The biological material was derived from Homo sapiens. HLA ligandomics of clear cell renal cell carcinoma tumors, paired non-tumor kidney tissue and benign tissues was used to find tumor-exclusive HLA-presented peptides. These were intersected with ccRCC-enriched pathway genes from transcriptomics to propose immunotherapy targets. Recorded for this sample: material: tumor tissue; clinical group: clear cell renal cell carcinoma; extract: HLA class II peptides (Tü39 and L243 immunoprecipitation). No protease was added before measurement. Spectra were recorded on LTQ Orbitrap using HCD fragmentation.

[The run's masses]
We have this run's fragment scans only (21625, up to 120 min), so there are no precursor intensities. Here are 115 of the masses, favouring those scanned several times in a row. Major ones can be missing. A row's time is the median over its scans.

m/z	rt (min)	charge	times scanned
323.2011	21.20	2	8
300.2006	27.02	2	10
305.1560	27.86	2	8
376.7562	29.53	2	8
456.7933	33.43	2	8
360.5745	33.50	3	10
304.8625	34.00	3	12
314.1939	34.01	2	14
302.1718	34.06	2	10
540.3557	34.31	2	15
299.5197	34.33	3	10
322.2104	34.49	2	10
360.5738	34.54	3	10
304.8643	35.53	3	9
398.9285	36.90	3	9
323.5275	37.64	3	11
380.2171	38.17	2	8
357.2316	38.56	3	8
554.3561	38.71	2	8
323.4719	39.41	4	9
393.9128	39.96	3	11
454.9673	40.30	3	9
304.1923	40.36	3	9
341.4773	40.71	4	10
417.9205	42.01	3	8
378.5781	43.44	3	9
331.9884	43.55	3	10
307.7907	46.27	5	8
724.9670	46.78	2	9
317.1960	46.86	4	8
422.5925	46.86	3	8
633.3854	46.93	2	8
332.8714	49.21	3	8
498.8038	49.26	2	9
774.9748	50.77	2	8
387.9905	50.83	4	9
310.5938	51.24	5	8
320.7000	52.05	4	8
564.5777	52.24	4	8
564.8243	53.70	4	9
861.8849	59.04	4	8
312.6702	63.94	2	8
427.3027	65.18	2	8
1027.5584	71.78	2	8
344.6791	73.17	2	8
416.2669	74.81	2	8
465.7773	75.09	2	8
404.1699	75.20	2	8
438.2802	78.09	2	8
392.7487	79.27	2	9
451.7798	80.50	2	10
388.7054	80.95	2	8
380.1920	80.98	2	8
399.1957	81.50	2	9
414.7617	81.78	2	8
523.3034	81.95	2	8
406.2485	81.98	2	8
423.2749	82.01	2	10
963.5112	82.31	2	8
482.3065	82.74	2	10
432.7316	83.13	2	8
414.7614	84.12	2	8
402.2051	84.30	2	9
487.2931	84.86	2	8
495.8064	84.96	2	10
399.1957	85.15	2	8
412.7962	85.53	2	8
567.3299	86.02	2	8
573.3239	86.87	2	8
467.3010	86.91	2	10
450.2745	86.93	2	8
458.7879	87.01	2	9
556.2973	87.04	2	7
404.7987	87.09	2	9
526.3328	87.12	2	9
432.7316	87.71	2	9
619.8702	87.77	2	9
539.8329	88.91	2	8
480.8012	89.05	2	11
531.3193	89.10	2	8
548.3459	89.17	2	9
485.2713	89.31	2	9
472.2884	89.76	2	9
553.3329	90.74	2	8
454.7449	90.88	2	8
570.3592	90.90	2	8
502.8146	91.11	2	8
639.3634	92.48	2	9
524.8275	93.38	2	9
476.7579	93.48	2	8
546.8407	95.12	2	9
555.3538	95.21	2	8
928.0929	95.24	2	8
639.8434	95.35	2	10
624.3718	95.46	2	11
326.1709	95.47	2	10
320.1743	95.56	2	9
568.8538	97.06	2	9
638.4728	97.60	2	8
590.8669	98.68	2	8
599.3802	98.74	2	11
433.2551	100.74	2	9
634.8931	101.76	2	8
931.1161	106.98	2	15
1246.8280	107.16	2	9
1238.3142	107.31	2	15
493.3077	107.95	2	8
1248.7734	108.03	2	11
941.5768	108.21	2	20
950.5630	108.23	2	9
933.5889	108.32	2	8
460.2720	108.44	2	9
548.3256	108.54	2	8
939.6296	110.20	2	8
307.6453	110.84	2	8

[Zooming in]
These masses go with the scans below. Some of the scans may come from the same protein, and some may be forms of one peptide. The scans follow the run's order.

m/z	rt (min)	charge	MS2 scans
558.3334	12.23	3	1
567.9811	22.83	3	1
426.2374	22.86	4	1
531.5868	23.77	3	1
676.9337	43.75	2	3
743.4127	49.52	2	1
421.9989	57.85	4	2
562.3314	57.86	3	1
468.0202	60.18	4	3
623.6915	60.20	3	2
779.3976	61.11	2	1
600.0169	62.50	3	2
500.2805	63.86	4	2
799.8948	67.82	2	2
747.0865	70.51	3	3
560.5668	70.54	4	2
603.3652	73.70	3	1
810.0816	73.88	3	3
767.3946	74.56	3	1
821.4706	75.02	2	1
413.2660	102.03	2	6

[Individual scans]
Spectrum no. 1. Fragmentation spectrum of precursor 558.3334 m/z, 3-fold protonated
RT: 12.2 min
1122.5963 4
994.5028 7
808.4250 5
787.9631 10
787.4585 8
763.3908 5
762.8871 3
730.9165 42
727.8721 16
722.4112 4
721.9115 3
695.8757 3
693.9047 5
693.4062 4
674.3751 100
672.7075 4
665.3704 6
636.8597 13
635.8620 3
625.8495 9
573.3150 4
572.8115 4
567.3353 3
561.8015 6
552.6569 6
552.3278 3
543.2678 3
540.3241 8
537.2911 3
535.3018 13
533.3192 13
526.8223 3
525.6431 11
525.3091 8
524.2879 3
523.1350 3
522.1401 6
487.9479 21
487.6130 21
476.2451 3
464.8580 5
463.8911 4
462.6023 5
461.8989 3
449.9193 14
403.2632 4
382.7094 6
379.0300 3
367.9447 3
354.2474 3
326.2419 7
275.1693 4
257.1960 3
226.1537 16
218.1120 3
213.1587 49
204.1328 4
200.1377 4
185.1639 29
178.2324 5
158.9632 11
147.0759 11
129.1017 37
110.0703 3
Peaks accounted for:
  204.1328 y2 +KG
  275.1693 y3 +A
  403.2632 y4 +K
  540.3241 y5 +H
  382.7094 y7^2 +SH
  994.5028 y9 +TE
  1122.5963 y10 +K
  561.8015 y10^2
  625.8495 y11^2 +K
  674.3751 y12^2 +P
  449.9193 y12^3
  730.9165 y13^2 +L
  487.6130 y13^3
  787.4585 y14^2 +L
  525.3091 y14^3
  213.1587 b2 +VL
  326.2419 b3 +L
  567.3353 b10^2
  635.8620 b11^2 +H
  665.3704 y12-H2O^2
  721.9115 y13-H2O^2
  185.1639 a2
  552.3278 parent-H2O^3
  552.6569 parent-NH3^3
  200.1377 KA internal
  226.1537 PK internal
  257.1960 KK internal
  354.2474 PKK internal
  110.0703 immonium H
  487.9479 y13^3+i
  525.6431 y14^3+i
  722.4112 y13-H2O^2+i
  787.9631 y14^2+i
Peptide: VLLPKKTESHHKAKG (prob. 99%)

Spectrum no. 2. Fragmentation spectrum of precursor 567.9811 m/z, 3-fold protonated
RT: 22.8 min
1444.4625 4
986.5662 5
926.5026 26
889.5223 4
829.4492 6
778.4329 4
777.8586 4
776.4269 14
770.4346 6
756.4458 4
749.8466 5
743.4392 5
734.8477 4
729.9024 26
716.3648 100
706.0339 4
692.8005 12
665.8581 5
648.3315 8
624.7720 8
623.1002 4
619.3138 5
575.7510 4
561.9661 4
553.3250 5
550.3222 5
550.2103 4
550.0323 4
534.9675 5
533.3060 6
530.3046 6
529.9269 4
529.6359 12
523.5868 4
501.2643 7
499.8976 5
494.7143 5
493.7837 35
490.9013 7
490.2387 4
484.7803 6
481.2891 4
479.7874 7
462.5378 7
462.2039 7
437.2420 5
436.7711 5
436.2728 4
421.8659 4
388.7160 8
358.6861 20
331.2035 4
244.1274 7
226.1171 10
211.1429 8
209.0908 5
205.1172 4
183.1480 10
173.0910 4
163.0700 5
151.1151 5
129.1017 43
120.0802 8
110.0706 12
Peaks accounted for:
  163.0700 y2 +SG
  619.3138 y7
  716.3648 y8 +P
  358.6861 y8^2
  829.4492 y9 +L
  926.5026 y10 +P
  665.8581 y13^2 +EFK
  729.9024 y14^2 +K
  529.6359 y15^3 +K
  244.1274 b2 +DK
  501.2643 b4 +KE
  648.3315 b5 +F
  776.4269 b6 +K
  388.7160 b6^2
  437.2420 b7^2 +P
  986.5662 b8 +L
  493.7837 b8^2
  770.4346 b14^2
  226.1171 b2-H2O
  484.7803 b8-H2O^2
  533.3060 b9-H2O^2
  173.0910 TA internal
  183.1480 PL-CO internal
  211.1429 PL internal
  120.0802 immonium F
Peptide: DKKEFKPLPGRTAASG (prob. 99%)

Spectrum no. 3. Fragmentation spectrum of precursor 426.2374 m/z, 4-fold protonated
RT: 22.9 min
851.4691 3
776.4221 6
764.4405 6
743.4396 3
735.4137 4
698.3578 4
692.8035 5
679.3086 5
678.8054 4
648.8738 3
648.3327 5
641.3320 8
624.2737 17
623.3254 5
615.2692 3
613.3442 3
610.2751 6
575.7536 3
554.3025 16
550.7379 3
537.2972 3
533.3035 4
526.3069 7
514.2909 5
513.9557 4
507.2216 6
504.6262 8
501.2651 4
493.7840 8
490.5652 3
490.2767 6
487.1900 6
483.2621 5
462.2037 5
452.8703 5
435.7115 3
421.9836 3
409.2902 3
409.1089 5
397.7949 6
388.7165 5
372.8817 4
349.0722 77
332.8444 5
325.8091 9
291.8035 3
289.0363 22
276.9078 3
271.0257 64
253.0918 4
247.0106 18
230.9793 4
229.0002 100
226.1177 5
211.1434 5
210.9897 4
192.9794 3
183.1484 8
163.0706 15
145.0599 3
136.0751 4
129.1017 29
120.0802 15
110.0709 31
Same neutral mass as scan 2, in a different charge state and at about the same time. Shared peaks include that scan's b4, b5, b6, b6^2, b8^2 and y2.
Peaks accounted for:
  163.0706 y2 +SG
  501.2651 b4
  648.3327 b5 +F
  776.4221 b6 +K
  388.7165 b6^2
  493.7840 b8^2 +PL
  648.8738 b11^2 +PGR
  490.2767 b13^3 +TA
  513.9557 b14^3 +A
  145.0599 y2-H2O
  698.3578 y8-H2O
  226.1177 b2-H2O
  533.3035 b9-H2O^2
  421.9836 parent-NH3^4
  851.4691 parent^2
  120.0802 immonium F
  514.2909 b14^3+i
Peptide: DKKEFKPLPGRTAASG (prob. 90%)

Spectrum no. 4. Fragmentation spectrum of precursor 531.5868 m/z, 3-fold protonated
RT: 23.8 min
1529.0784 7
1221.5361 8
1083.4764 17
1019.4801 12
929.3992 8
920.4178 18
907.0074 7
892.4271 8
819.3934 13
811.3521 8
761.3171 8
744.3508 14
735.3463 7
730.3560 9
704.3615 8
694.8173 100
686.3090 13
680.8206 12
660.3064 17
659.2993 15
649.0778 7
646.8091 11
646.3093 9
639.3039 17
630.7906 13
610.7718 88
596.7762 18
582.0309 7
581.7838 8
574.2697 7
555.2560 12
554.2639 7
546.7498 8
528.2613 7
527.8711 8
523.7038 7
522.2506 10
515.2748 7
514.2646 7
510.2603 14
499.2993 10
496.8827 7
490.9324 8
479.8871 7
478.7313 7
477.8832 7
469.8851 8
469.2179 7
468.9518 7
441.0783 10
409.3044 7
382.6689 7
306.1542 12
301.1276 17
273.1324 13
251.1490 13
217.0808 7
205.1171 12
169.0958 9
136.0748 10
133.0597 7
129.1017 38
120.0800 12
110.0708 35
Peaks accounted for:
  205.1171 y2 +VS
  704.3615 y7
  169.0958 b2 +AP
  306.1542 b3 +H
  469.2179 b4 +Y
  761.3171 b6 +YE
  630.7906 b11^2
  694.8173 b12^2 +Q
  744.3508 b13^2 +V
  686.3090 b12-NH3^2
  735.3463 b13-H2O^2
  110.0708 immonium H
  136.0748 immonium Y
Peptide: APHYYEQTRGGQVS (prob. 99%)

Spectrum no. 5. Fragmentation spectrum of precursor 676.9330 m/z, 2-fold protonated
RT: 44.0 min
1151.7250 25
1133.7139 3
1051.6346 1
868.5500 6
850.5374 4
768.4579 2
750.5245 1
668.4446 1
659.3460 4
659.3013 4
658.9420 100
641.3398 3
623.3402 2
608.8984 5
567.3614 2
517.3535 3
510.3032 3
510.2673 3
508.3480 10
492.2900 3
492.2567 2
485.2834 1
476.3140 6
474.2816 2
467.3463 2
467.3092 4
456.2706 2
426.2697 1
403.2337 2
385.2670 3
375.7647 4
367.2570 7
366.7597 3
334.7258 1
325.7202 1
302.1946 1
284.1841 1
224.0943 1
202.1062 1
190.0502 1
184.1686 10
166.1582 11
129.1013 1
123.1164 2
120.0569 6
Peaks accounted for: nothing assigned
Peptide: no confident match

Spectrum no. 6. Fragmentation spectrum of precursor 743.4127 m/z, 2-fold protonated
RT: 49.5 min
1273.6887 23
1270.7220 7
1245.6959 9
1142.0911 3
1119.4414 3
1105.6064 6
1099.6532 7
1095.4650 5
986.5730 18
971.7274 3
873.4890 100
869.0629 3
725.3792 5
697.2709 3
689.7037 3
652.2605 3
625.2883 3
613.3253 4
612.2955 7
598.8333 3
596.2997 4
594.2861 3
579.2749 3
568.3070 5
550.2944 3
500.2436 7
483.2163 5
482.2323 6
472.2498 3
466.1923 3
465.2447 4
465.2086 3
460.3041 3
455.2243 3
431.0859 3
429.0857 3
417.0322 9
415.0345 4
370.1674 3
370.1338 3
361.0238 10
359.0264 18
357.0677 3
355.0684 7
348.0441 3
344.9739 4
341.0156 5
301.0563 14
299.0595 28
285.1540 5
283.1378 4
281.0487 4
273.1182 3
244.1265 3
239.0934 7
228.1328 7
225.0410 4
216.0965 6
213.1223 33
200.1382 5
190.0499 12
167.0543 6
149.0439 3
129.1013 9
Peaks accounted for:
  213.1223 y2 +PP
  873.4890 y9
  986.5730 y10 +I
  1099.6532 y11 +L
  1270.7220 y13 +GN
  216.0965 b2 +SQ
  273.1182 b3 +G
  500.2436 b5 +NL
  613.3253 b6 +I
  1105.6064 b11
  1273.6887 b13 +PA
  370.1338 b4-NH3
  482.2323 b5-H2O
  483.2163 b5-NH3
  596.2997 b6-NH3
  472.2498 a5
  1245.6959 a13
  200.1382 NL-CO internal
  228.1328 NL internal
  285.1540 GNL internal
Peptide: SQGNLIPARPAPAPP (prob. 99%)

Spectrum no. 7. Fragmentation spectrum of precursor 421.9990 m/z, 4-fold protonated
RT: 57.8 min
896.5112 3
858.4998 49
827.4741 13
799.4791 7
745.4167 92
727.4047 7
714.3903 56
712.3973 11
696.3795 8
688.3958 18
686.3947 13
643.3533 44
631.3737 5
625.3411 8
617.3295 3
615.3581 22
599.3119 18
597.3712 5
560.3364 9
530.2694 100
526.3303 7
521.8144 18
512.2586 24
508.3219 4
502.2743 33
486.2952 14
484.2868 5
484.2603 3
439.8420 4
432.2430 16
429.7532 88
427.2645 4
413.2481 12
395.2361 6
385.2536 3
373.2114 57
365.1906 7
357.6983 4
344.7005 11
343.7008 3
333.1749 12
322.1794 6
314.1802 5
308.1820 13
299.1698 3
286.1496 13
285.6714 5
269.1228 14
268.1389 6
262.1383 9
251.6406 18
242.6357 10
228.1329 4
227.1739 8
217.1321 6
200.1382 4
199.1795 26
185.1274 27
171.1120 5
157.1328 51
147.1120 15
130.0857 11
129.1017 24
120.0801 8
Peaks accounted for:
  147.1120 y1 +K
  262.1383 y2 +D
  333.1749 y3 +A
  432.2430 y4 +V
  560.3364 y5 +K
  631.3737 y6 +A
  688.3958 y7 +G
  344.7005 y7^2
  745.4167 y8 +G
  373.2114 y8^2
  858.4998 y9 +L
  429.7532 y9^2
  486.2952 y10^2 +I
  521.8144 y11^2 +A
  286.1496 b2 +ER
  530.2694 b4 +PF
  643.3533 b5 +L
  322.1794 b5^2
  714.3903 b6 +A
  357.6983 b6^2
  827.4741 b7 +I
  129.1017 y1-H2O
  130.0857 y1-NH3
  727.4047 y8-H2O
  268.1389 b2-H2O
  269.1228 b2-NH3
  365.1906 b3-H2O
  512.2586 b4-H2O
  625.3411 b5-H2O
  696.3795 b6-H2O
  502.2743 a4
  615.3581 a5
  686.3947 a6
  799.4791 a7
  157.1328 LA-CO internal
  171.1120 LG internal
  185.1274 LA internal
  199.1795 IL-CO internal
  200.1382 AK internal
  227.1739 IL internal
  228.1329 LGG internal
  299.1698 LGGA internal
  314.1802 GGAK internal
  120.0801 immonium F
Peptide: ERPFLAILGGAKVADK (prob. 99%)

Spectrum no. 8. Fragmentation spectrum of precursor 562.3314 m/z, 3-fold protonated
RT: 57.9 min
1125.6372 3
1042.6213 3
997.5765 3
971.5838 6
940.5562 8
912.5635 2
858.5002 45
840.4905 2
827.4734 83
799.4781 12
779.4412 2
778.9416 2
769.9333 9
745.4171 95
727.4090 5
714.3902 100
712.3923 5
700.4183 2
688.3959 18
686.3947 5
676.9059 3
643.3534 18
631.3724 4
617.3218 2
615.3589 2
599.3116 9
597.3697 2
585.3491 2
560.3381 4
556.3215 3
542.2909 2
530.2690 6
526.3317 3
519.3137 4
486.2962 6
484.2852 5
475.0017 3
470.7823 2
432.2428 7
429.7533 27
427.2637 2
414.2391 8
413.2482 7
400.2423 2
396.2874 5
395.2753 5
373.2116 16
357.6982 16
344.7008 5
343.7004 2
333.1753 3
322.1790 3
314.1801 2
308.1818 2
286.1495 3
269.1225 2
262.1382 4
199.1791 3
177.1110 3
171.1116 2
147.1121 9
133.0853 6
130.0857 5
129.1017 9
The same neutral mass as scan 7, in a different charge state and at about the same time. Recurring here: that scan's y6, y7, y7^2, y8, y8^2, y9, y9^2 and y10^2.
Peaks accounted for:
  147.1121 y1 +K
  262.1382 y2 +D
  333.1753 y3 +A
  432.2428 y4 +V
  560.3381 y5 +K
  631.3724 y6 +A
  688.3959 y7 +G
  344.7008 y7^2
  745.4171 y8 +G
  373.2116 y8^2
  858.5002 y9 +L
  429.7533 y9^2
  971.5838 y10 +I
  486.2962 y10^2
  1042.6213 y11 +A
  700.4183 y14^2 +PFL
  519.3137 y15^3 +R
  286.1495 b2 +ER
  530.2690 b4 +PF
  643.3534 b5 +L
  322.1790 b5^2
  714.3902 b6 +A
  357.6982 b6^2
  827.4734 b7 +I
  414.2391 b7^2
  940.5562 b8 +L
  470.7823 b8^2
  997.5765 b9 +G
  1125.6372 b11 +GA
  676.9059 b13^2 +KV
  769.9333 b15^2 +AD
  129.1017 y1-H2O
  130.0857 y1-NH3
  727.4090 y8-H2O
  840.4905 y9-H2O
  269.1225 b2-NH3
  615.3589 a5
  686.3947 a6
  799.4781 a7
  912.5635 a8
  556.3215 parent-H2O^3
  171.1116 LG internal
  314.1801 GGAK internal
Peptide: ERPFLAILGGAKVADK (prob. 99%)

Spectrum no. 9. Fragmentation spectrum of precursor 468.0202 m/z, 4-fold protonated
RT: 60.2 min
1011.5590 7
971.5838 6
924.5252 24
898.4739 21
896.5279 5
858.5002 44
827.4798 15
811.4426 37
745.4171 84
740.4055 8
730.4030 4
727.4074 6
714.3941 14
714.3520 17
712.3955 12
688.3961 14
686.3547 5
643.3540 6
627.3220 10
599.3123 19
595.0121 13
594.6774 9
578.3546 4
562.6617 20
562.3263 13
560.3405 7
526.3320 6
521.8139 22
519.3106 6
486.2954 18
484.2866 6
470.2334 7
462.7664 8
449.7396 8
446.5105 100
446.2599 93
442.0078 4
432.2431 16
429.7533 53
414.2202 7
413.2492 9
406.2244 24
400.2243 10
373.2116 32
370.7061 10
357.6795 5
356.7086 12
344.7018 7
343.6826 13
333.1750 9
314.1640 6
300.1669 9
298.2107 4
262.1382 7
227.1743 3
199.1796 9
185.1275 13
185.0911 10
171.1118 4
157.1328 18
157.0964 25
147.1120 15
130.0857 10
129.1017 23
Relative to scan 8, this peptide measures about 184.08 Da heavier. Recurring here: that scan's y7^2, y8, y8^2, y9, y9^2, y10, y10^2 and y15^3. Shifted by that mass, divided by the ion's charge: scan 8's b2 to 470.2334 (b4 here), b4 to 714.3520 (b6 here), b5^2 to 414.2202 (b7^2 here), b6 to 898.4739 (b8 here), b6^2 to 449.7396 (b8^2 here).
Peaks accounted for:
  147.1120 y1 +K
  262.1382 y2 +D
  333.1750 y3 +A
  432.2431 y4 +V
  560.3405 y5 +K
  688.3961 y7 +GA
  344.7018 y7^2
  745.4171 y8 +G
  373.2116 y8^2
  858.5002 y9 +L
  429.7533 y9^2
  971.5838 y10 +I
  486.2954 y10^2
  521.8139 y11^2 +A
  578.3546 y12^2 +L
  519.3106 y15^3 +RPF
  562.3263 y16^3 +E
  594.6774 y17^3 +P
  446.2599 y17^4
  185.0911 b2 +SP
  470.2334 b4 +ER
  714.3520 b6 +PF
  357.6795 b6^2
  414.2202 b7^2 +L
  898.4739 b8 +A
  449.7396 b8^2
  1011.5590 b9 +I
  129.1017 y1-H2O
  130.0857 y1-NH3
  727.4074 y8-H2O
  157.0964 a2
  686.3547 a6
  157.1328 LA-CO internal
  171.1118 LG internal
  185.1275 LA internal
  199.1796 IL-CO internal
  227.1743 IL internal
  298.2107 LAI internal
  627.3220 PERPF internal
  740.4055 PERPFL internal
  446.5105 y17^4+i
  562.6617 y16^3+i
  595.0121 y17^3+i
Peptide: SPERPFLAILGGAKVADK (prob. 99%)

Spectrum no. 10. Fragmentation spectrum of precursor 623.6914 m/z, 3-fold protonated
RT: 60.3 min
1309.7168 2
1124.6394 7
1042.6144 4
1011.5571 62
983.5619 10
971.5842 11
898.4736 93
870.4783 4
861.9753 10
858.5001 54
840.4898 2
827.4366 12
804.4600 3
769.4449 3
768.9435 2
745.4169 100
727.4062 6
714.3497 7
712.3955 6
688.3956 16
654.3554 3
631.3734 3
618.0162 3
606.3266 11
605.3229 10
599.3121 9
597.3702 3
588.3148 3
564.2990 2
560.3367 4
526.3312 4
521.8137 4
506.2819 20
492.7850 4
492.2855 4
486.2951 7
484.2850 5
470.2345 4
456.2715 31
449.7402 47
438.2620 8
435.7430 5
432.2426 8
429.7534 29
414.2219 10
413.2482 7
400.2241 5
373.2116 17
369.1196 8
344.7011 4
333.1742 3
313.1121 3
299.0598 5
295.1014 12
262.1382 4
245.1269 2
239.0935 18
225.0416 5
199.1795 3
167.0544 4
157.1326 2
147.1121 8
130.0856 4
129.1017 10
Same neutral mass as scan 9, at another charge and at about the same time. The peaks in common include scan 9's y7^2, y8, y8^2, y9, y9^2, y10, y10^2 and y11^2.
Peaks accounted for:
  147.1121 y1 +K
  262.1382 y2 +D
  333.1742 y3 +A
  432.2426 y4 +V
  560.3367 y5 +K
  631.3734 y6 +A
  688.3956 y7 +G
  344.7011 y7^2
  745.4169 y8 +G
  373.2116 y8^2
  858.5001 y9 +L
  429.7534 y9^2
  971.5842 y10 +I
  486.2951 y10^2
  1042.6144 y11 +A
  521.8137 y11^2
  470.2345 b4
  714.3497 b6 +PF
  827.4366 b7 +L
  414.2219 b7^2
  898.4736 b8 +A
  449.7402 b8^2
  1011.5571 b9 +I
  506.2819 b9^2
  1124.6394 b10 +L
  1309.7168 b13 +GGA
  768.9435 b15^2 +KV
  804.4600 b16^2 +A
  861.9753 b17^2 +D
  129.1017 y1-H2O
  130.0856 y1-NH3
  727.4062 y8-H2O
  840.4898 y9-H2O
  870.4783 a8
  983.5619 a9
  618.0162 parent-NH3^3
  245.1269 PF internal
  769.4449 b15^2+i
Peptide: SPERPFLAILGGAKVADK (prob. 99%)

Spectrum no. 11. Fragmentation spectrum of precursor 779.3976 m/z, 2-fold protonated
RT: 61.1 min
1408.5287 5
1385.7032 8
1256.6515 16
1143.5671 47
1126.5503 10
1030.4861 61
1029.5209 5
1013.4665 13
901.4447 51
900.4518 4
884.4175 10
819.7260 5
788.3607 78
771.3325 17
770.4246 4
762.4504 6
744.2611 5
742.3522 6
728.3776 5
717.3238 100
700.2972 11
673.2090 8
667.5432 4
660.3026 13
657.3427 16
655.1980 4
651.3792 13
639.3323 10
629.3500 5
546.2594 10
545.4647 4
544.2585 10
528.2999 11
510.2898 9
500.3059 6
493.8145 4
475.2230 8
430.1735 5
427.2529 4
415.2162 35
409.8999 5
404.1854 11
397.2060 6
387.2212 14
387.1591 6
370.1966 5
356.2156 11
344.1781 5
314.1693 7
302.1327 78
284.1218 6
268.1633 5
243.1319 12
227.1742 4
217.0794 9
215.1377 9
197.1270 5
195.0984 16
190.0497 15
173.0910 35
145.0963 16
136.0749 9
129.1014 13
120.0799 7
Peaks accounted for:
  404.1854 y3 +RDN
  475.2230 y4 +A
  546.2594 y5 +A
  660.3026 y6 +N
  717.3238 y7 +G
  788.3607 y8 +A
  901.4447 y9 +L
  1030.4861 y10 +E
  1143.5671 y11 +L
  1256.6515 y12 +I
  1385.7032 y13 +E
  173.0910 b2 +TA
  302.1327 b3 +E
  415.2162 b4 +I
  528.2999 b5 +L
  657.3427 b6 +E
  770.4246 b7 +L
  387.1591 y3-NH3
  700.2972 y7-NH3
  771.3325 y8-NH3
  884.4175 y9-NH3
  1013.4665 y10-NH3
  1126.5503 y11-NH3
  284.1218 b3-H2O
  397.2060 b4-H2O
  510.2898 b5-H2O
  639.3323 b6-H2O
  145.0963 a2
  387.2212 a4
  500.3059 a5
  629.3500 a6
  215.1377 EI-CO internal
  227.1742 IL internal
  243.1319 EI internal
  314.1693 AEI internal
  356.2156 EIL internal
  427.2529 AEIL internal
Peptide: TAEILELAGNAARDN (prob. 99%)

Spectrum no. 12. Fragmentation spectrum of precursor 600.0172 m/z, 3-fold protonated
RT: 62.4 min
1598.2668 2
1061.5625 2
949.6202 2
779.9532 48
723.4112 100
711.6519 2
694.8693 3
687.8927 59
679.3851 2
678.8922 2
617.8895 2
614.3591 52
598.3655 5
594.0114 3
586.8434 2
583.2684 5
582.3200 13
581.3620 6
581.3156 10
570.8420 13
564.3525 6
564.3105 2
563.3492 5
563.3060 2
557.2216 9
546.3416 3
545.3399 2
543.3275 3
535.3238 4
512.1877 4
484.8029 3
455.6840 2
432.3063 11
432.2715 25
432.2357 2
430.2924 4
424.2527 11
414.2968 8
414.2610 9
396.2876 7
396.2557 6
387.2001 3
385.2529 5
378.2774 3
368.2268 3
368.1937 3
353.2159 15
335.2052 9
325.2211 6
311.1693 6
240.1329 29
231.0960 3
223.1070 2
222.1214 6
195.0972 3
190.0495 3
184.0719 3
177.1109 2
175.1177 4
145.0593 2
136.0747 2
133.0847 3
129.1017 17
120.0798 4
Peaks accounted for:
  175.1177 y1 +R
  385.2529 y3 +PL
  598.3655 y5 +NV
  484.8029 y8^2 +RTI
  535.3238 y9^2 +T
  570.8420 y10^2 +A
  614.3591 y11^2 +S
  687.8927 y12^2 +F
  723.4112 y13^2 +A
  779.9532 y14^2 +I
  240.1329 b2 +[Gln->pyro-Glu]-QK
  353.2159 b3 +I
  177.1109 b3^2
  424.2527 b4 +A
  368.2268 y3-NH3
  678.8922 y12-H2O^2
  679.3851 y12-NH3^2
  222.1214 b2-H2O
  223.1070 b2-NH3
  335.2052 b3-H2O
  325.2211 a3
  396.2557 a4
  594.0114 parent-H2O^3
  311.1693 NVP internal
  120.0798 immonium F
Peptide: [Gln->pyro-Glu]-QKIAFSATRTINVPLR (prob. 99%)

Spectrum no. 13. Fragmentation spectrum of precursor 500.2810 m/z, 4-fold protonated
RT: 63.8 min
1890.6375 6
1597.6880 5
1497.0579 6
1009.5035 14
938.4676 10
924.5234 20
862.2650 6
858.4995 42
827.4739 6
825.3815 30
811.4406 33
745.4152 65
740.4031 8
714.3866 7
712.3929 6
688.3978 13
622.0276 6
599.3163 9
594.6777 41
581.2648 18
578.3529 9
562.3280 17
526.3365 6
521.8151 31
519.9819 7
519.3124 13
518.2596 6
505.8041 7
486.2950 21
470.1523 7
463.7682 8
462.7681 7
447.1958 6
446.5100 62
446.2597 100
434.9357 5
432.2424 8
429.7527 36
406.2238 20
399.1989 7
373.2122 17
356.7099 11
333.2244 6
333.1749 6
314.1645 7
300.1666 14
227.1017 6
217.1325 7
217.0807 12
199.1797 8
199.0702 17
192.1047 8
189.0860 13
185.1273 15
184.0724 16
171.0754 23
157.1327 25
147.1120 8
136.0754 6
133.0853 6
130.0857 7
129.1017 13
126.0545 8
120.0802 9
Relative to scan 10, the neutral mass is about 129.04 Da heavier. The peaks in common include that scan's y4, y7, y8, y8^2, y9, y9^2, y10^2 and y11^2.
Peaks accounted for:
  147.1120 y1 +K
  333.1749 y3 +AD
  432.2424 y4 +V
  688.3978 y7 +GAK
  745.4152 y8 +G
  373.2122 y8^2
  858.4995 y9 +L
  429.7527 y9^2
  486.2950 y10^2 +I
  521.8151 y11^2 +A
  578.3529 y12^2 +L
  519.3124 y15^3 +RPF
  562.3280 y16^3 +E
  594.6777 y17^3 +P
  446.2597 y17^4
  217.0807 b2 +ES
  129.1017 y1-H2O
  130.0857 y1-NH3
  199.0702 b2-H2O
  581.2648 b5-H2O
  825.3815 b7-H2O
  938.4676 b8-H2O
  1009.5035 b9-H2O
  189.0860 a2
  157.1327 LA-CO internal
  185.1273 LA internal
  227.1017 PE internal
  740.4031 PERPFL internal
  120.0802 immonium F
  446.5100 y17^4+i
Peptide: ESPERPFLAILGGAKVADK (prob. 99%)

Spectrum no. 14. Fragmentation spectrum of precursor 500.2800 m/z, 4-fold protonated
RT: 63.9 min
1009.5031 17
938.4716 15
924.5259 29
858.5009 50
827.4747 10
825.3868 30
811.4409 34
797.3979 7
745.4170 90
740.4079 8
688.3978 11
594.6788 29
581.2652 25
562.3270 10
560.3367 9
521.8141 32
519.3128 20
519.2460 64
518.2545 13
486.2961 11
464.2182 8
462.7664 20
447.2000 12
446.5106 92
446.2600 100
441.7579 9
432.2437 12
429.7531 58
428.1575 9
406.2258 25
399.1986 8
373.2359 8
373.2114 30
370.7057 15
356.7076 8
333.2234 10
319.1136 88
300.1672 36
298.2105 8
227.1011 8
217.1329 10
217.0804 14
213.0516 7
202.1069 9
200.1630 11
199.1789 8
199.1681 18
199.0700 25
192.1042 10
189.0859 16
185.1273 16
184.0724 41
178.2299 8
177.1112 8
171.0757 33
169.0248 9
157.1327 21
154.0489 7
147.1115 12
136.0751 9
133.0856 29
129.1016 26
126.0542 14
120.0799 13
The same precursor as scan 13 and at about the same time. The peaks in common include that scan's y9, y9^2, y10^2, y11^2, y15^3, y16^3, y17^3 and y17^4.
Peaks accounted for:
  147.1115 y1 +K
  432.2437 y4 +VAD
  560.3367 y5 +K
  688.3978 y7 +GA
  745.4170 y8 +G
  373.2114 y8^2
  858.5009 y9 +L
  429.7531 y9^2
  486.2961 y10^2 +I
  521.8141 y11^2 +A
  519.3128 y15^3
  562.3270 y16^3 +E
  594.6788 y17^3 +P
  446.2600 y17^4
  217.0804 b2 +ES
  129.1016 y1-H2O
  199.0700 b2-H2O
  581.2652 b5-H2O
  825.3868 b7-H2O
  938.4716 b8-H2O
  1009.5031 b9-H2O
  189.0859 a2
  298.2105 LAI internal
  740.4079 PERPFL internal
  120.0799 immonium F
  446.5106 y17^4+i
Peptide: ESPERPFLAILGGAKVADK (prob. 99%)

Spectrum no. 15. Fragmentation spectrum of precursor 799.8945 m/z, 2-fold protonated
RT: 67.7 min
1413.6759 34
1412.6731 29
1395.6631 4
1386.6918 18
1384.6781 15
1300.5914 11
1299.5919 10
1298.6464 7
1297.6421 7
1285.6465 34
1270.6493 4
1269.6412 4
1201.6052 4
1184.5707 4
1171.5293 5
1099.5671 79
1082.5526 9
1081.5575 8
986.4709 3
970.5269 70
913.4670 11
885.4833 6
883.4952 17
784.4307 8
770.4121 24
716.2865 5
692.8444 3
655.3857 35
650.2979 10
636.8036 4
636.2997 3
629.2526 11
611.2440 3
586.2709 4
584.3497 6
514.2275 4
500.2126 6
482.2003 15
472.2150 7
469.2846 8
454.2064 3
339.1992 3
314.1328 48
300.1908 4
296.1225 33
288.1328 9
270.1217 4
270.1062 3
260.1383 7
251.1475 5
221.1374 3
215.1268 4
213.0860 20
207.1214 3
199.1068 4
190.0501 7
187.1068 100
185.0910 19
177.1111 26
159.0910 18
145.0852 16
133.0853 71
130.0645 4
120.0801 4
Peaks accounted for:
  187.1068 y2 +PA
  300.1908 y3 +L
  584.3497 y5 +RQ
  655.3857 y6 +A
  770.4121 y7 +D
  883.4952 y8 +L
  970.5269 y9 +S
  1099.5671 y10 +E
  1285.6465 y11 +W
  1386.6918 y12 +T
  213.0860 b2 +DP
  314.1328 b3 +T
  500.2126 b4 +W
  629.2526 b5 +E
  716.2865 b6 +S
  1171.5293 b10
  586.2709 b10^2
  1299.5919 b11 +Q
  650.2979 b11^2
  1412.6731 b12 +L
  1081.5575 y10-H2O
  296.1225 b3-H2O
  482.2003 b4-H2O
  611.2440 b5-H2O
  185.0910 a2
  472.2150 a4
  1384.6781 a12
  199.1068 PT internal
  260.1383 TW-CO internal
  270.1217 TW-H2O internal
  288.1328 TW internal
  339.1992 QLP internal
  469.2846 ARQL internal
  514.2275 PTWE internal
  159.0910 immonium W
  1082.5526 y10-H2O+i
  1300.5914 b11+i
  1413.6759 b12+i
Peptide: DPTWESLDARQLPA (prob. 99%)

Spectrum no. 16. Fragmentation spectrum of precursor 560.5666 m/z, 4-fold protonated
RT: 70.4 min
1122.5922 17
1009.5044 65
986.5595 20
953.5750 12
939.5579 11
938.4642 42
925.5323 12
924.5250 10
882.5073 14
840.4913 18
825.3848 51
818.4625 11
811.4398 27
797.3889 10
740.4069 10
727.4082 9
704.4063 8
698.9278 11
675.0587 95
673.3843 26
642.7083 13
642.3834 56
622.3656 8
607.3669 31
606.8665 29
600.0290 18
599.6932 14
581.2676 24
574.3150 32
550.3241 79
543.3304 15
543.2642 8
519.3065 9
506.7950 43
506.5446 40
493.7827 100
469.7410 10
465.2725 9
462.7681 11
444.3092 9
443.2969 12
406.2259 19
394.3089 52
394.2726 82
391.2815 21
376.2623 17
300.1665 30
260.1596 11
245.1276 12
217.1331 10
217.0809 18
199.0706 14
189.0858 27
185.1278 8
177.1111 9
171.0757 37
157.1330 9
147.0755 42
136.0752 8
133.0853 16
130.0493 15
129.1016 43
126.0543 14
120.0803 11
Relative to scan 13, this peptide measures about 241.14 Da heavier. The peaks in common include that scan's b2. Moved by the same mass, divided by the ion's charge: scan 13's y3 to 574.3150 (y5 here), y4 to 673.3843 (y6 here), y8 to 986.5595 (y10 here), y8^2 to 493.7827 (y10^2 here), y9^2 to 550.3241 (y11^2 here).
Peaks accounted for:
  147.0755 y1 +Q
  260.1596 y2 +I
  574.3150 y5 +ADK
  673.3843 y6 +V
  465.2725 y9^2 +GAK
  986.5595 y10 +G
  493.7827 y10^2
  550.3241 y11^2 +L
  606.8665 y12^2 +I
  642.3834 y13^2 +A
  698.9278 y14^2 +L
  599.6932 y17^3 +RPF
  642.7083 y18^3 +E
  675.0587 y19^3 +P
  506.5446 y19^4
  217.0809 b2 +ES
  130.0493 y1-NH3
  199.0706 b2-H2O
  581.2676 b5-H2O
  825.3848 b7-H2O
  938.4642 b8-H2O
  469.7410 b8-H2O^2
  1009.5044 b9-H2O
  1122.5922 b10-H2O
  189.0858 a2
  157.1330 LA-CO internal
  185.1278 LA internal
  217.1331 PF-CO internal
  245.1276 PF internal
  740.4069 PERPFL internal
  120.0803 immonium F
  506.7950 y19^4+i
  600.0290 y17^3+i
  607.3669 y12^2+i
Peptide: ESPERPFLAILGGAKVADKIQ (prob. 99%)

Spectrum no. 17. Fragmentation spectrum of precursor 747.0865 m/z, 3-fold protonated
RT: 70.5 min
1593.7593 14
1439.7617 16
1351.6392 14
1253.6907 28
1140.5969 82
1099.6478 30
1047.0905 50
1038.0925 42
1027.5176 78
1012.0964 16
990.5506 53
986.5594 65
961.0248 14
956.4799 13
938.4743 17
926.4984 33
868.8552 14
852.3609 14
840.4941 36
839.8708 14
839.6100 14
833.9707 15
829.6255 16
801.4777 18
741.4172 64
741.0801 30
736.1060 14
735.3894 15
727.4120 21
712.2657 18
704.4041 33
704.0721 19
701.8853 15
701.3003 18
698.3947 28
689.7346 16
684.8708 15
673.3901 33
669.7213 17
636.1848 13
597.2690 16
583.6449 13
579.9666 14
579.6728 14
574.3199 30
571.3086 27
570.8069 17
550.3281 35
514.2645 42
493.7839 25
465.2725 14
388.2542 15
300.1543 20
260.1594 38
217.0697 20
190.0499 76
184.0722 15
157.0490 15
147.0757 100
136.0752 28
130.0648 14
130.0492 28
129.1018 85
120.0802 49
The same neutral mass as scan 16, at another charge and at about the same time. Recurring here: scan 16's y1, y2, y5, y6, y9^2, y10, y10^2 and y11^2.
Peaks accounted for:
  147.0757 y1 +Q
  260.1594 y2 +I
  388.2542 y3 +K
  574.3199 y5 +AD
  673.3901 y6 +V
  801.4777 y7 +K
  465.2725 y9^2 +GA
  986.5594 y10 +G
  493.7839 y10^2
  1099.6478 y11 +L
  550.3281 y11^2
  1012.0964 y19^2
  704.0721 y20^3 +S
  956.4799 b8
  1027.5176 b9 +A
  514.2645 b9^2
  1140.5969 b10 +I
  570.8069 b10^2
  1253.6907 b11 +L
  926.4984 b18^2
  990.5506 b19^2 +K
  1047.0905 b20^2 +I
  130.0492 y1-NH3
  938.4743 b8-H2O
  1038.0925 b20-H2O^2
  741.0801 parent-H2O^3
  741.4172 parent-NH3^3
  120.0802 immonium F
  704.4041 y20^3+i
Peptide: ESPERPFLAILGGAKVADKIQ (prob. 99%)

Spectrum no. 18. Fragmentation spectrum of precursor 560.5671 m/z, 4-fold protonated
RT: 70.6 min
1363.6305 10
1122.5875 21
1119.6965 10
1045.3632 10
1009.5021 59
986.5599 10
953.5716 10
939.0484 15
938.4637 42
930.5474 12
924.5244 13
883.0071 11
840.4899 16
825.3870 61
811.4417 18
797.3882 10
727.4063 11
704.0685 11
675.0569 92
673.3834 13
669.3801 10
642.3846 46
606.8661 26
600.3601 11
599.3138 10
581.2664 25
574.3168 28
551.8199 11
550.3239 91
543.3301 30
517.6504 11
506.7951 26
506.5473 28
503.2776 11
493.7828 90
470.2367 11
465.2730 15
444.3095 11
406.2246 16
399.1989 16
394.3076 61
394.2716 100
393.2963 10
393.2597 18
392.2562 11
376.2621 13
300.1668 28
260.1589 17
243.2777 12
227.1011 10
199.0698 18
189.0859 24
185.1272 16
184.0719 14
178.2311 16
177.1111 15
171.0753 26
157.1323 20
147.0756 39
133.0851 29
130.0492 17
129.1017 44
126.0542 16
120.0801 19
The same neutral mass as scan 17, in a different charge state and at about the same time. Recurring here: that scan's y2, y5, y6, y9^2, y10, y10^2, y11^2 and y20^3.
Peaks accounted for:
  147.0756 y1 +Q
  260.1589 y2 +I
  503.2776 y4 +DK
  574.3168 y5 +A
  673.3834 y6 +V
  465.2730 y9^2 +GAK
  986.5599 y10 +G
  493.7828 y10^2
  550.3239 y11^2 +L
  606.8661 y12^2 +I
  642.3846 y13^2 +A
  675.0569 y19^3
  506.5473 y19^4
  704.0685 y20^3 +S
  130.0492 y1-NH3
  199.0698 b2-H2O
  581.2664 b5-H2O
  825.3870 b7-H2O
  938.4637 b8-H2O
  1009.5021 b9-H2O
  1122.5875 b10-H2O
  189.0859 a2
  157.1323 LA-CO internal
  185.1272 LA internal
  227.1011 PE internal
  470.2367 SPER internal
  120.0801 immonium F
  506.7951 y19^4+i
Peptide: ESPERPFLAILGGAKVADKIQ (prob. 99%)

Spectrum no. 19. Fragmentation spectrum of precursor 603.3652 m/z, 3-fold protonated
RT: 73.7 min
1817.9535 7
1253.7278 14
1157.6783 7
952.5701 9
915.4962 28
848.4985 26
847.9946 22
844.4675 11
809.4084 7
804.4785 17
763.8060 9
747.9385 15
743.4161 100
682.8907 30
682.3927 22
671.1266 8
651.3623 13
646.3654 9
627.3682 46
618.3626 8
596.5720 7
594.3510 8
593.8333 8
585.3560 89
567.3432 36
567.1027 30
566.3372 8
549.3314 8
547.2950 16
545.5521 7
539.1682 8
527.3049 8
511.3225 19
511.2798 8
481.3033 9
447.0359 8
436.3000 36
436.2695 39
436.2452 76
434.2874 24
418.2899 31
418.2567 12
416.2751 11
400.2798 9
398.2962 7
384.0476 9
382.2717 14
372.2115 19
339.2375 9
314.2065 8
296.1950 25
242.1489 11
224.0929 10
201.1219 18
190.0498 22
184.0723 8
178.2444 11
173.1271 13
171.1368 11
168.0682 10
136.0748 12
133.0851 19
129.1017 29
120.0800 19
Peaks accounted for:
  547.2950 y5
  646.3654 y6 +V
  743.4161 y7 +P
  372.2115 y7^2
  844.4675 y8 +T
  915.4962 y9 +A
  1253.7278 y12 +PLK
  627.3682 y12^2
  747.9385 y14^2 +LQ
  804.4785 y15^2 +I
  847.9946 y16^2 +S
  201.1219 b2 +LS
  314.2065 b3 +I
  618.3626 y12-H2O^2
  682.3927 y13-H2O^2
  296.1950 b3-H2O
  173.1271 a2
  339.2375 PLK internal
  511.3225 PLKAT internal
  120.0800 immonium F
  682.8907 y13-H2O^2+i
  848.4985 y16^2+i
Peptide: LSILQPLKATPVFRAPG (prob. 99%)

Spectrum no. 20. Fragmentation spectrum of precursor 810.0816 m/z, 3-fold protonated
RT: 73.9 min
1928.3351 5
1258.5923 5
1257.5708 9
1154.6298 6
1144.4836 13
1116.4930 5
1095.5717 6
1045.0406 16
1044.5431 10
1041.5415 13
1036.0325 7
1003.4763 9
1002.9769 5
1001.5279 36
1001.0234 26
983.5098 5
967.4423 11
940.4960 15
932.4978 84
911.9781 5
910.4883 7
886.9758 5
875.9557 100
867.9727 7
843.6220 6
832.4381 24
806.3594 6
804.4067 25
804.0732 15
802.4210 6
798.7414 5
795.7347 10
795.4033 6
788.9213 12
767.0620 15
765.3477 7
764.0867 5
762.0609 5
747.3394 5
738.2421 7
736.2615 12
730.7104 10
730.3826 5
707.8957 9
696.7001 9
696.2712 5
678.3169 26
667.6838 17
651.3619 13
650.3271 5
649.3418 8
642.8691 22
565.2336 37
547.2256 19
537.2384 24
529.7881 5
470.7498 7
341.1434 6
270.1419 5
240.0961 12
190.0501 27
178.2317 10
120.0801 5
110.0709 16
Peaks accounted for:
  529.7881 y8^2
  642.8691 y10^2 +II
  788.9213 y12^2 +YE
  832.4381 y13^2 +S
  875.9557 y14^2 +S
  932.4978 y15^2 +L
  1001.0234 y16^2 +H
  1044.5431 y17^2 +S
  696.7001 y17^3
  730.3826 y18^3 +T
  240.0961 b2 +[Gln->pyro-Glu]-QQ
  341.1434 b3 +T
  565.2336 b5 +SH
  678.3169 b6 +L
  765.3477 b7 +S
  1144.4836 b10 +SYE
  1257.5708 b11 +I
  940.4960 y7-NH3
  470.7498 y7-NH3^2
  1041.5415 y8-NH3
  1154.6298 y9-NH3
  1036.0325 y17-NH3^2
  547.2256 b5-H2O
  747.3394 b7-H2O
  537.2384 a5
  650.3271 a6
  1116.4930 a10
  804.0732 parent-H2O^3
  804.4067 parent-NH3^3
  110.0709 immonium H
  730.7104 y18^3+i
  1001.5279 y16^2+i
  1045.0406 y17^2+i
  1258.5923 b11+i
Peptide: [Gln->pyro-Glu]-QQTSHLSSYEIITPWRLTRE (prob. 99%)

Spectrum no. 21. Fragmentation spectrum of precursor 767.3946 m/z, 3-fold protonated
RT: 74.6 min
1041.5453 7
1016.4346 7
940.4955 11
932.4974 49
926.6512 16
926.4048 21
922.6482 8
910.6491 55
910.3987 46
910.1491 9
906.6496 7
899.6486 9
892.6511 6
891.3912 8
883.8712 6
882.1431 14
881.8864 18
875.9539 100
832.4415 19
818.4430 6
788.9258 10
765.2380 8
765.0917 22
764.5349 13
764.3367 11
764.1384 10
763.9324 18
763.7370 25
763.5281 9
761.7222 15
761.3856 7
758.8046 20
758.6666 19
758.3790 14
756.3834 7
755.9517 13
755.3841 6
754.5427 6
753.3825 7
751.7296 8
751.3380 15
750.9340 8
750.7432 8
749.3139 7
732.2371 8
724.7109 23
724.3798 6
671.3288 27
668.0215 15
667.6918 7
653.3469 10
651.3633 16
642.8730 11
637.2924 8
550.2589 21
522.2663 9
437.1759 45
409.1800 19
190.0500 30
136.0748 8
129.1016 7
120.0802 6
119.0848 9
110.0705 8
Relative to scan 20, this peptide measures about 128.06 Da lighter. Shared peaks include that scan's y10^2, y12^2, y13^2, y14^2 and y15^2. Shifted by that mass: that scan's b5 to 437.1759 (b4 here), b6 to 550.2589 (b5 here), b7 to 637.2924 (b6 here), b10 to 1016.4346 (b9 here).
Peaks accounted for:
  642.8730 y10^2
  788.9258 y12^2 +YE
  832.4415 y13^2 +S
  875.9539 y14^2 +S
  932.4974 y15^2 +L
  667.6918 y16^3 +H
  437.1759 b4
  550.2589 b5 +L
  637.2924 b6 +S
  1016.4346 b9 +SYE
  940.4955 y7-NH3
  1041.5453 y8-NH3
  409.1800 a4
  522.2663 a5
  761.3856 parent-H2O^3
  761.7222 parent-NH3^3
  110.0705 immonium H
  136.0748 immonium Y
  668.0215 y16^3+i
Peptide: [Gln->pyro-Glu]-QTSHLSSYEIITPWRLTRE (prob. 90%)

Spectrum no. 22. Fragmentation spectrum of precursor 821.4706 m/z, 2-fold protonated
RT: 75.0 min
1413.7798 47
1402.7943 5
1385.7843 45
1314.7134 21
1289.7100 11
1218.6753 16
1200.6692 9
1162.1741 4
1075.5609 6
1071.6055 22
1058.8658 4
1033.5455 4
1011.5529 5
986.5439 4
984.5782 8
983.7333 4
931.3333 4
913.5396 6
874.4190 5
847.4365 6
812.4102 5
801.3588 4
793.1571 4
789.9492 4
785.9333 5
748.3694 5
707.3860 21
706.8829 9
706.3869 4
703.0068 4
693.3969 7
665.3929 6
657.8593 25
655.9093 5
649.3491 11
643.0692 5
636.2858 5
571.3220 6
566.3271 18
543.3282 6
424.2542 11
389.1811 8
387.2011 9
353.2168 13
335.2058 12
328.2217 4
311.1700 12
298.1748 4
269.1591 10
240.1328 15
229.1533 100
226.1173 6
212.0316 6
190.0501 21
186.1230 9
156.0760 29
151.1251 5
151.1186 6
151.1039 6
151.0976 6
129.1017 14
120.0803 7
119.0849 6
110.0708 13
Relative to scan 12, this peptide measures about 156.10 Da lighter. Shared peaks include scan 12's b2, b3 and b4. Moved by the same mass: scan 12's y3 to 229.1533 (y2 here).
Peaks accounted for:
  229.1533 y2 +PL
  328.2217 y3 +V
  913.5396 y8
  984.5782 y9 +A
  1071.6055 y10 +S
  1218.6753 y11 +F
  1289.7100 y12 +A
  1402.7943 y13 +I
  240.1328 b2 +[Gln->pyro-Glu]-QK
  353.2168 b3 +I
  424.2542 b4 +A
  571.3220 b5 +F
  986.5439 b9
  1200.6692 b11 +TI
  1314.7134 b12 +N
  657.8593 b12^2
  1413.7798 b13 +V
  707.3860 b13^2
  1385.7843 y13-NH3
  693.3969 y13-NH3^2
  335.2058 b3-H2O
  649.3491 b12-NH3^2
  543.3282 a5
  311.1700 NVP internal
  120.0803 immonium F
Peptide: [Gln->pyro-Glu]-QKIAFSATRTINVPL (prob. 99%)

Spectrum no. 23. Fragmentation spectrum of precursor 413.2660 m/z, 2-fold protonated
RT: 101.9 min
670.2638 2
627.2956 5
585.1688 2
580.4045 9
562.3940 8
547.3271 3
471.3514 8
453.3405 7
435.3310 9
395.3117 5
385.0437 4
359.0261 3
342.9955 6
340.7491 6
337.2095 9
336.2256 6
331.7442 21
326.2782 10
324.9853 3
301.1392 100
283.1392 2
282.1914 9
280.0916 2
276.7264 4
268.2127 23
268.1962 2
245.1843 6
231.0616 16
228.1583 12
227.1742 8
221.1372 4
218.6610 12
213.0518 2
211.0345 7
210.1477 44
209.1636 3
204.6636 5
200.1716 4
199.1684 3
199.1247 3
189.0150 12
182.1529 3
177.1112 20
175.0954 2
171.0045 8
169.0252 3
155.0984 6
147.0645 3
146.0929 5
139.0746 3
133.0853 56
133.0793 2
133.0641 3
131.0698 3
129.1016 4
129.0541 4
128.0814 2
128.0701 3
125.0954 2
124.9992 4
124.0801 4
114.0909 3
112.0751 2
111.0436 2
Peaks accounted for: nothing assigned
Peptide: no reliable match

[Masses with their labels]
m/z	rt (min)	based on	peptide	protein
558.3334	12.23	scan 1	VLLPKKTESHHKAKG	H2AC7 (or a close relative)
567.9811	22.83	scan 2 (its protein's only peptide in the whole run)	DKKEFKPLPGRTAASG	CKAP5 (rests on one peptide)
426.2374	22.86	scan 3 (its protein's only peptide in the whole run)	DKKEFKPLPGRTAASG	CKAP5 (rests on one peptide)
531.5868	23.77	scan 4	APHYYEQTRGGQVS	ITGAM (or a close relative)
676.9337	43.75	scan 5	unknown	-
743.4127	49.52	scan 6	SQGNLIPARPAPAPP	ADAM9
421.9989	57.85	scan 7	ERPFLAILGGAKVADK	PGK1
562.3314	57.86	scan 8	ERPFLAILGGAKVADK	PGK1
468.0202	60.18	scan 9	SPERPFLAILGGAKVADK	PGK1
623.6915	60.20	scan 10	SPERPFLAILGGAKVADK	PGK1
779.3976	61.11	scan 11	TAEILELAGNAARDN	H2AC7 (or a close relative)
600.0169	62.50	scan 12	[Gln->pyro-Glu]-QKIAFSATRTINVPLR	C1QB
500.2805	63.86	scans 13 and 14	ESPERPFLAILGGAKVADK	PGK1
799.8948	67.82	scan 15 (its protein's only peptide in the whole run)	DPTWESLDARQLPA	FUCA2 (rests on one peptide)
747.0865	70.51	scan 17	ESPERPFLAILGGAKVADKIQ	PGK1
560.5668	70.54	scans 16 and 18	ESPERPFLAILGGAKVADKIQ	PGK1
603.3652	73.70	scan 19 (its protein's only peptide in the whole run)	LSILQPLKATPVFRAPG	PLXND1 (rests on one peptide)
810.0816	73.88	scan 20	[Gln->pyro-Glu]-QQTSHLSSYEIITPWRLTRE	ADAM9
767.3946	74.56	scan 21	[Gln->pyro-Glu]-QTSHLSSYEIITPWRLTRE	ADAM9
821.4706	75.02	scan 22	[Gln->pyro-Glu]-QKIAFSATRTINVPL	C1QB
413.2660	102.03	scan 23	unknown	-

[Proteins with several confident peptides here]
- Scans 1 and 11: 2 peptides of Histone H2A type 1-D (H2AC7, P20671). These scans cover residues 60-74 and 115-129 of its 130 residues. Each could also come from a close relative.
- Scans 6, 20 and 21: 3 peptides of Disintegrin and metalloproteinase domain-containing protein 9 (ADAM9, Q13443). These scans cover residues 35-54 and 799-813 of its 819 residues.
- Scans 7, 8, 9, 10, 13, 14, 16, 17 and 18: 4 peptides of Phosphoglycerate kinase 1 (PGK1, P00558). These scans cover residues 202-222 of its 417 residues.
- Scans 12 and 22: 2 peptides of Complement C1q subcomponent subunit B (C1QB, P02746). These scans cover residues 120-135 of its 253 residues.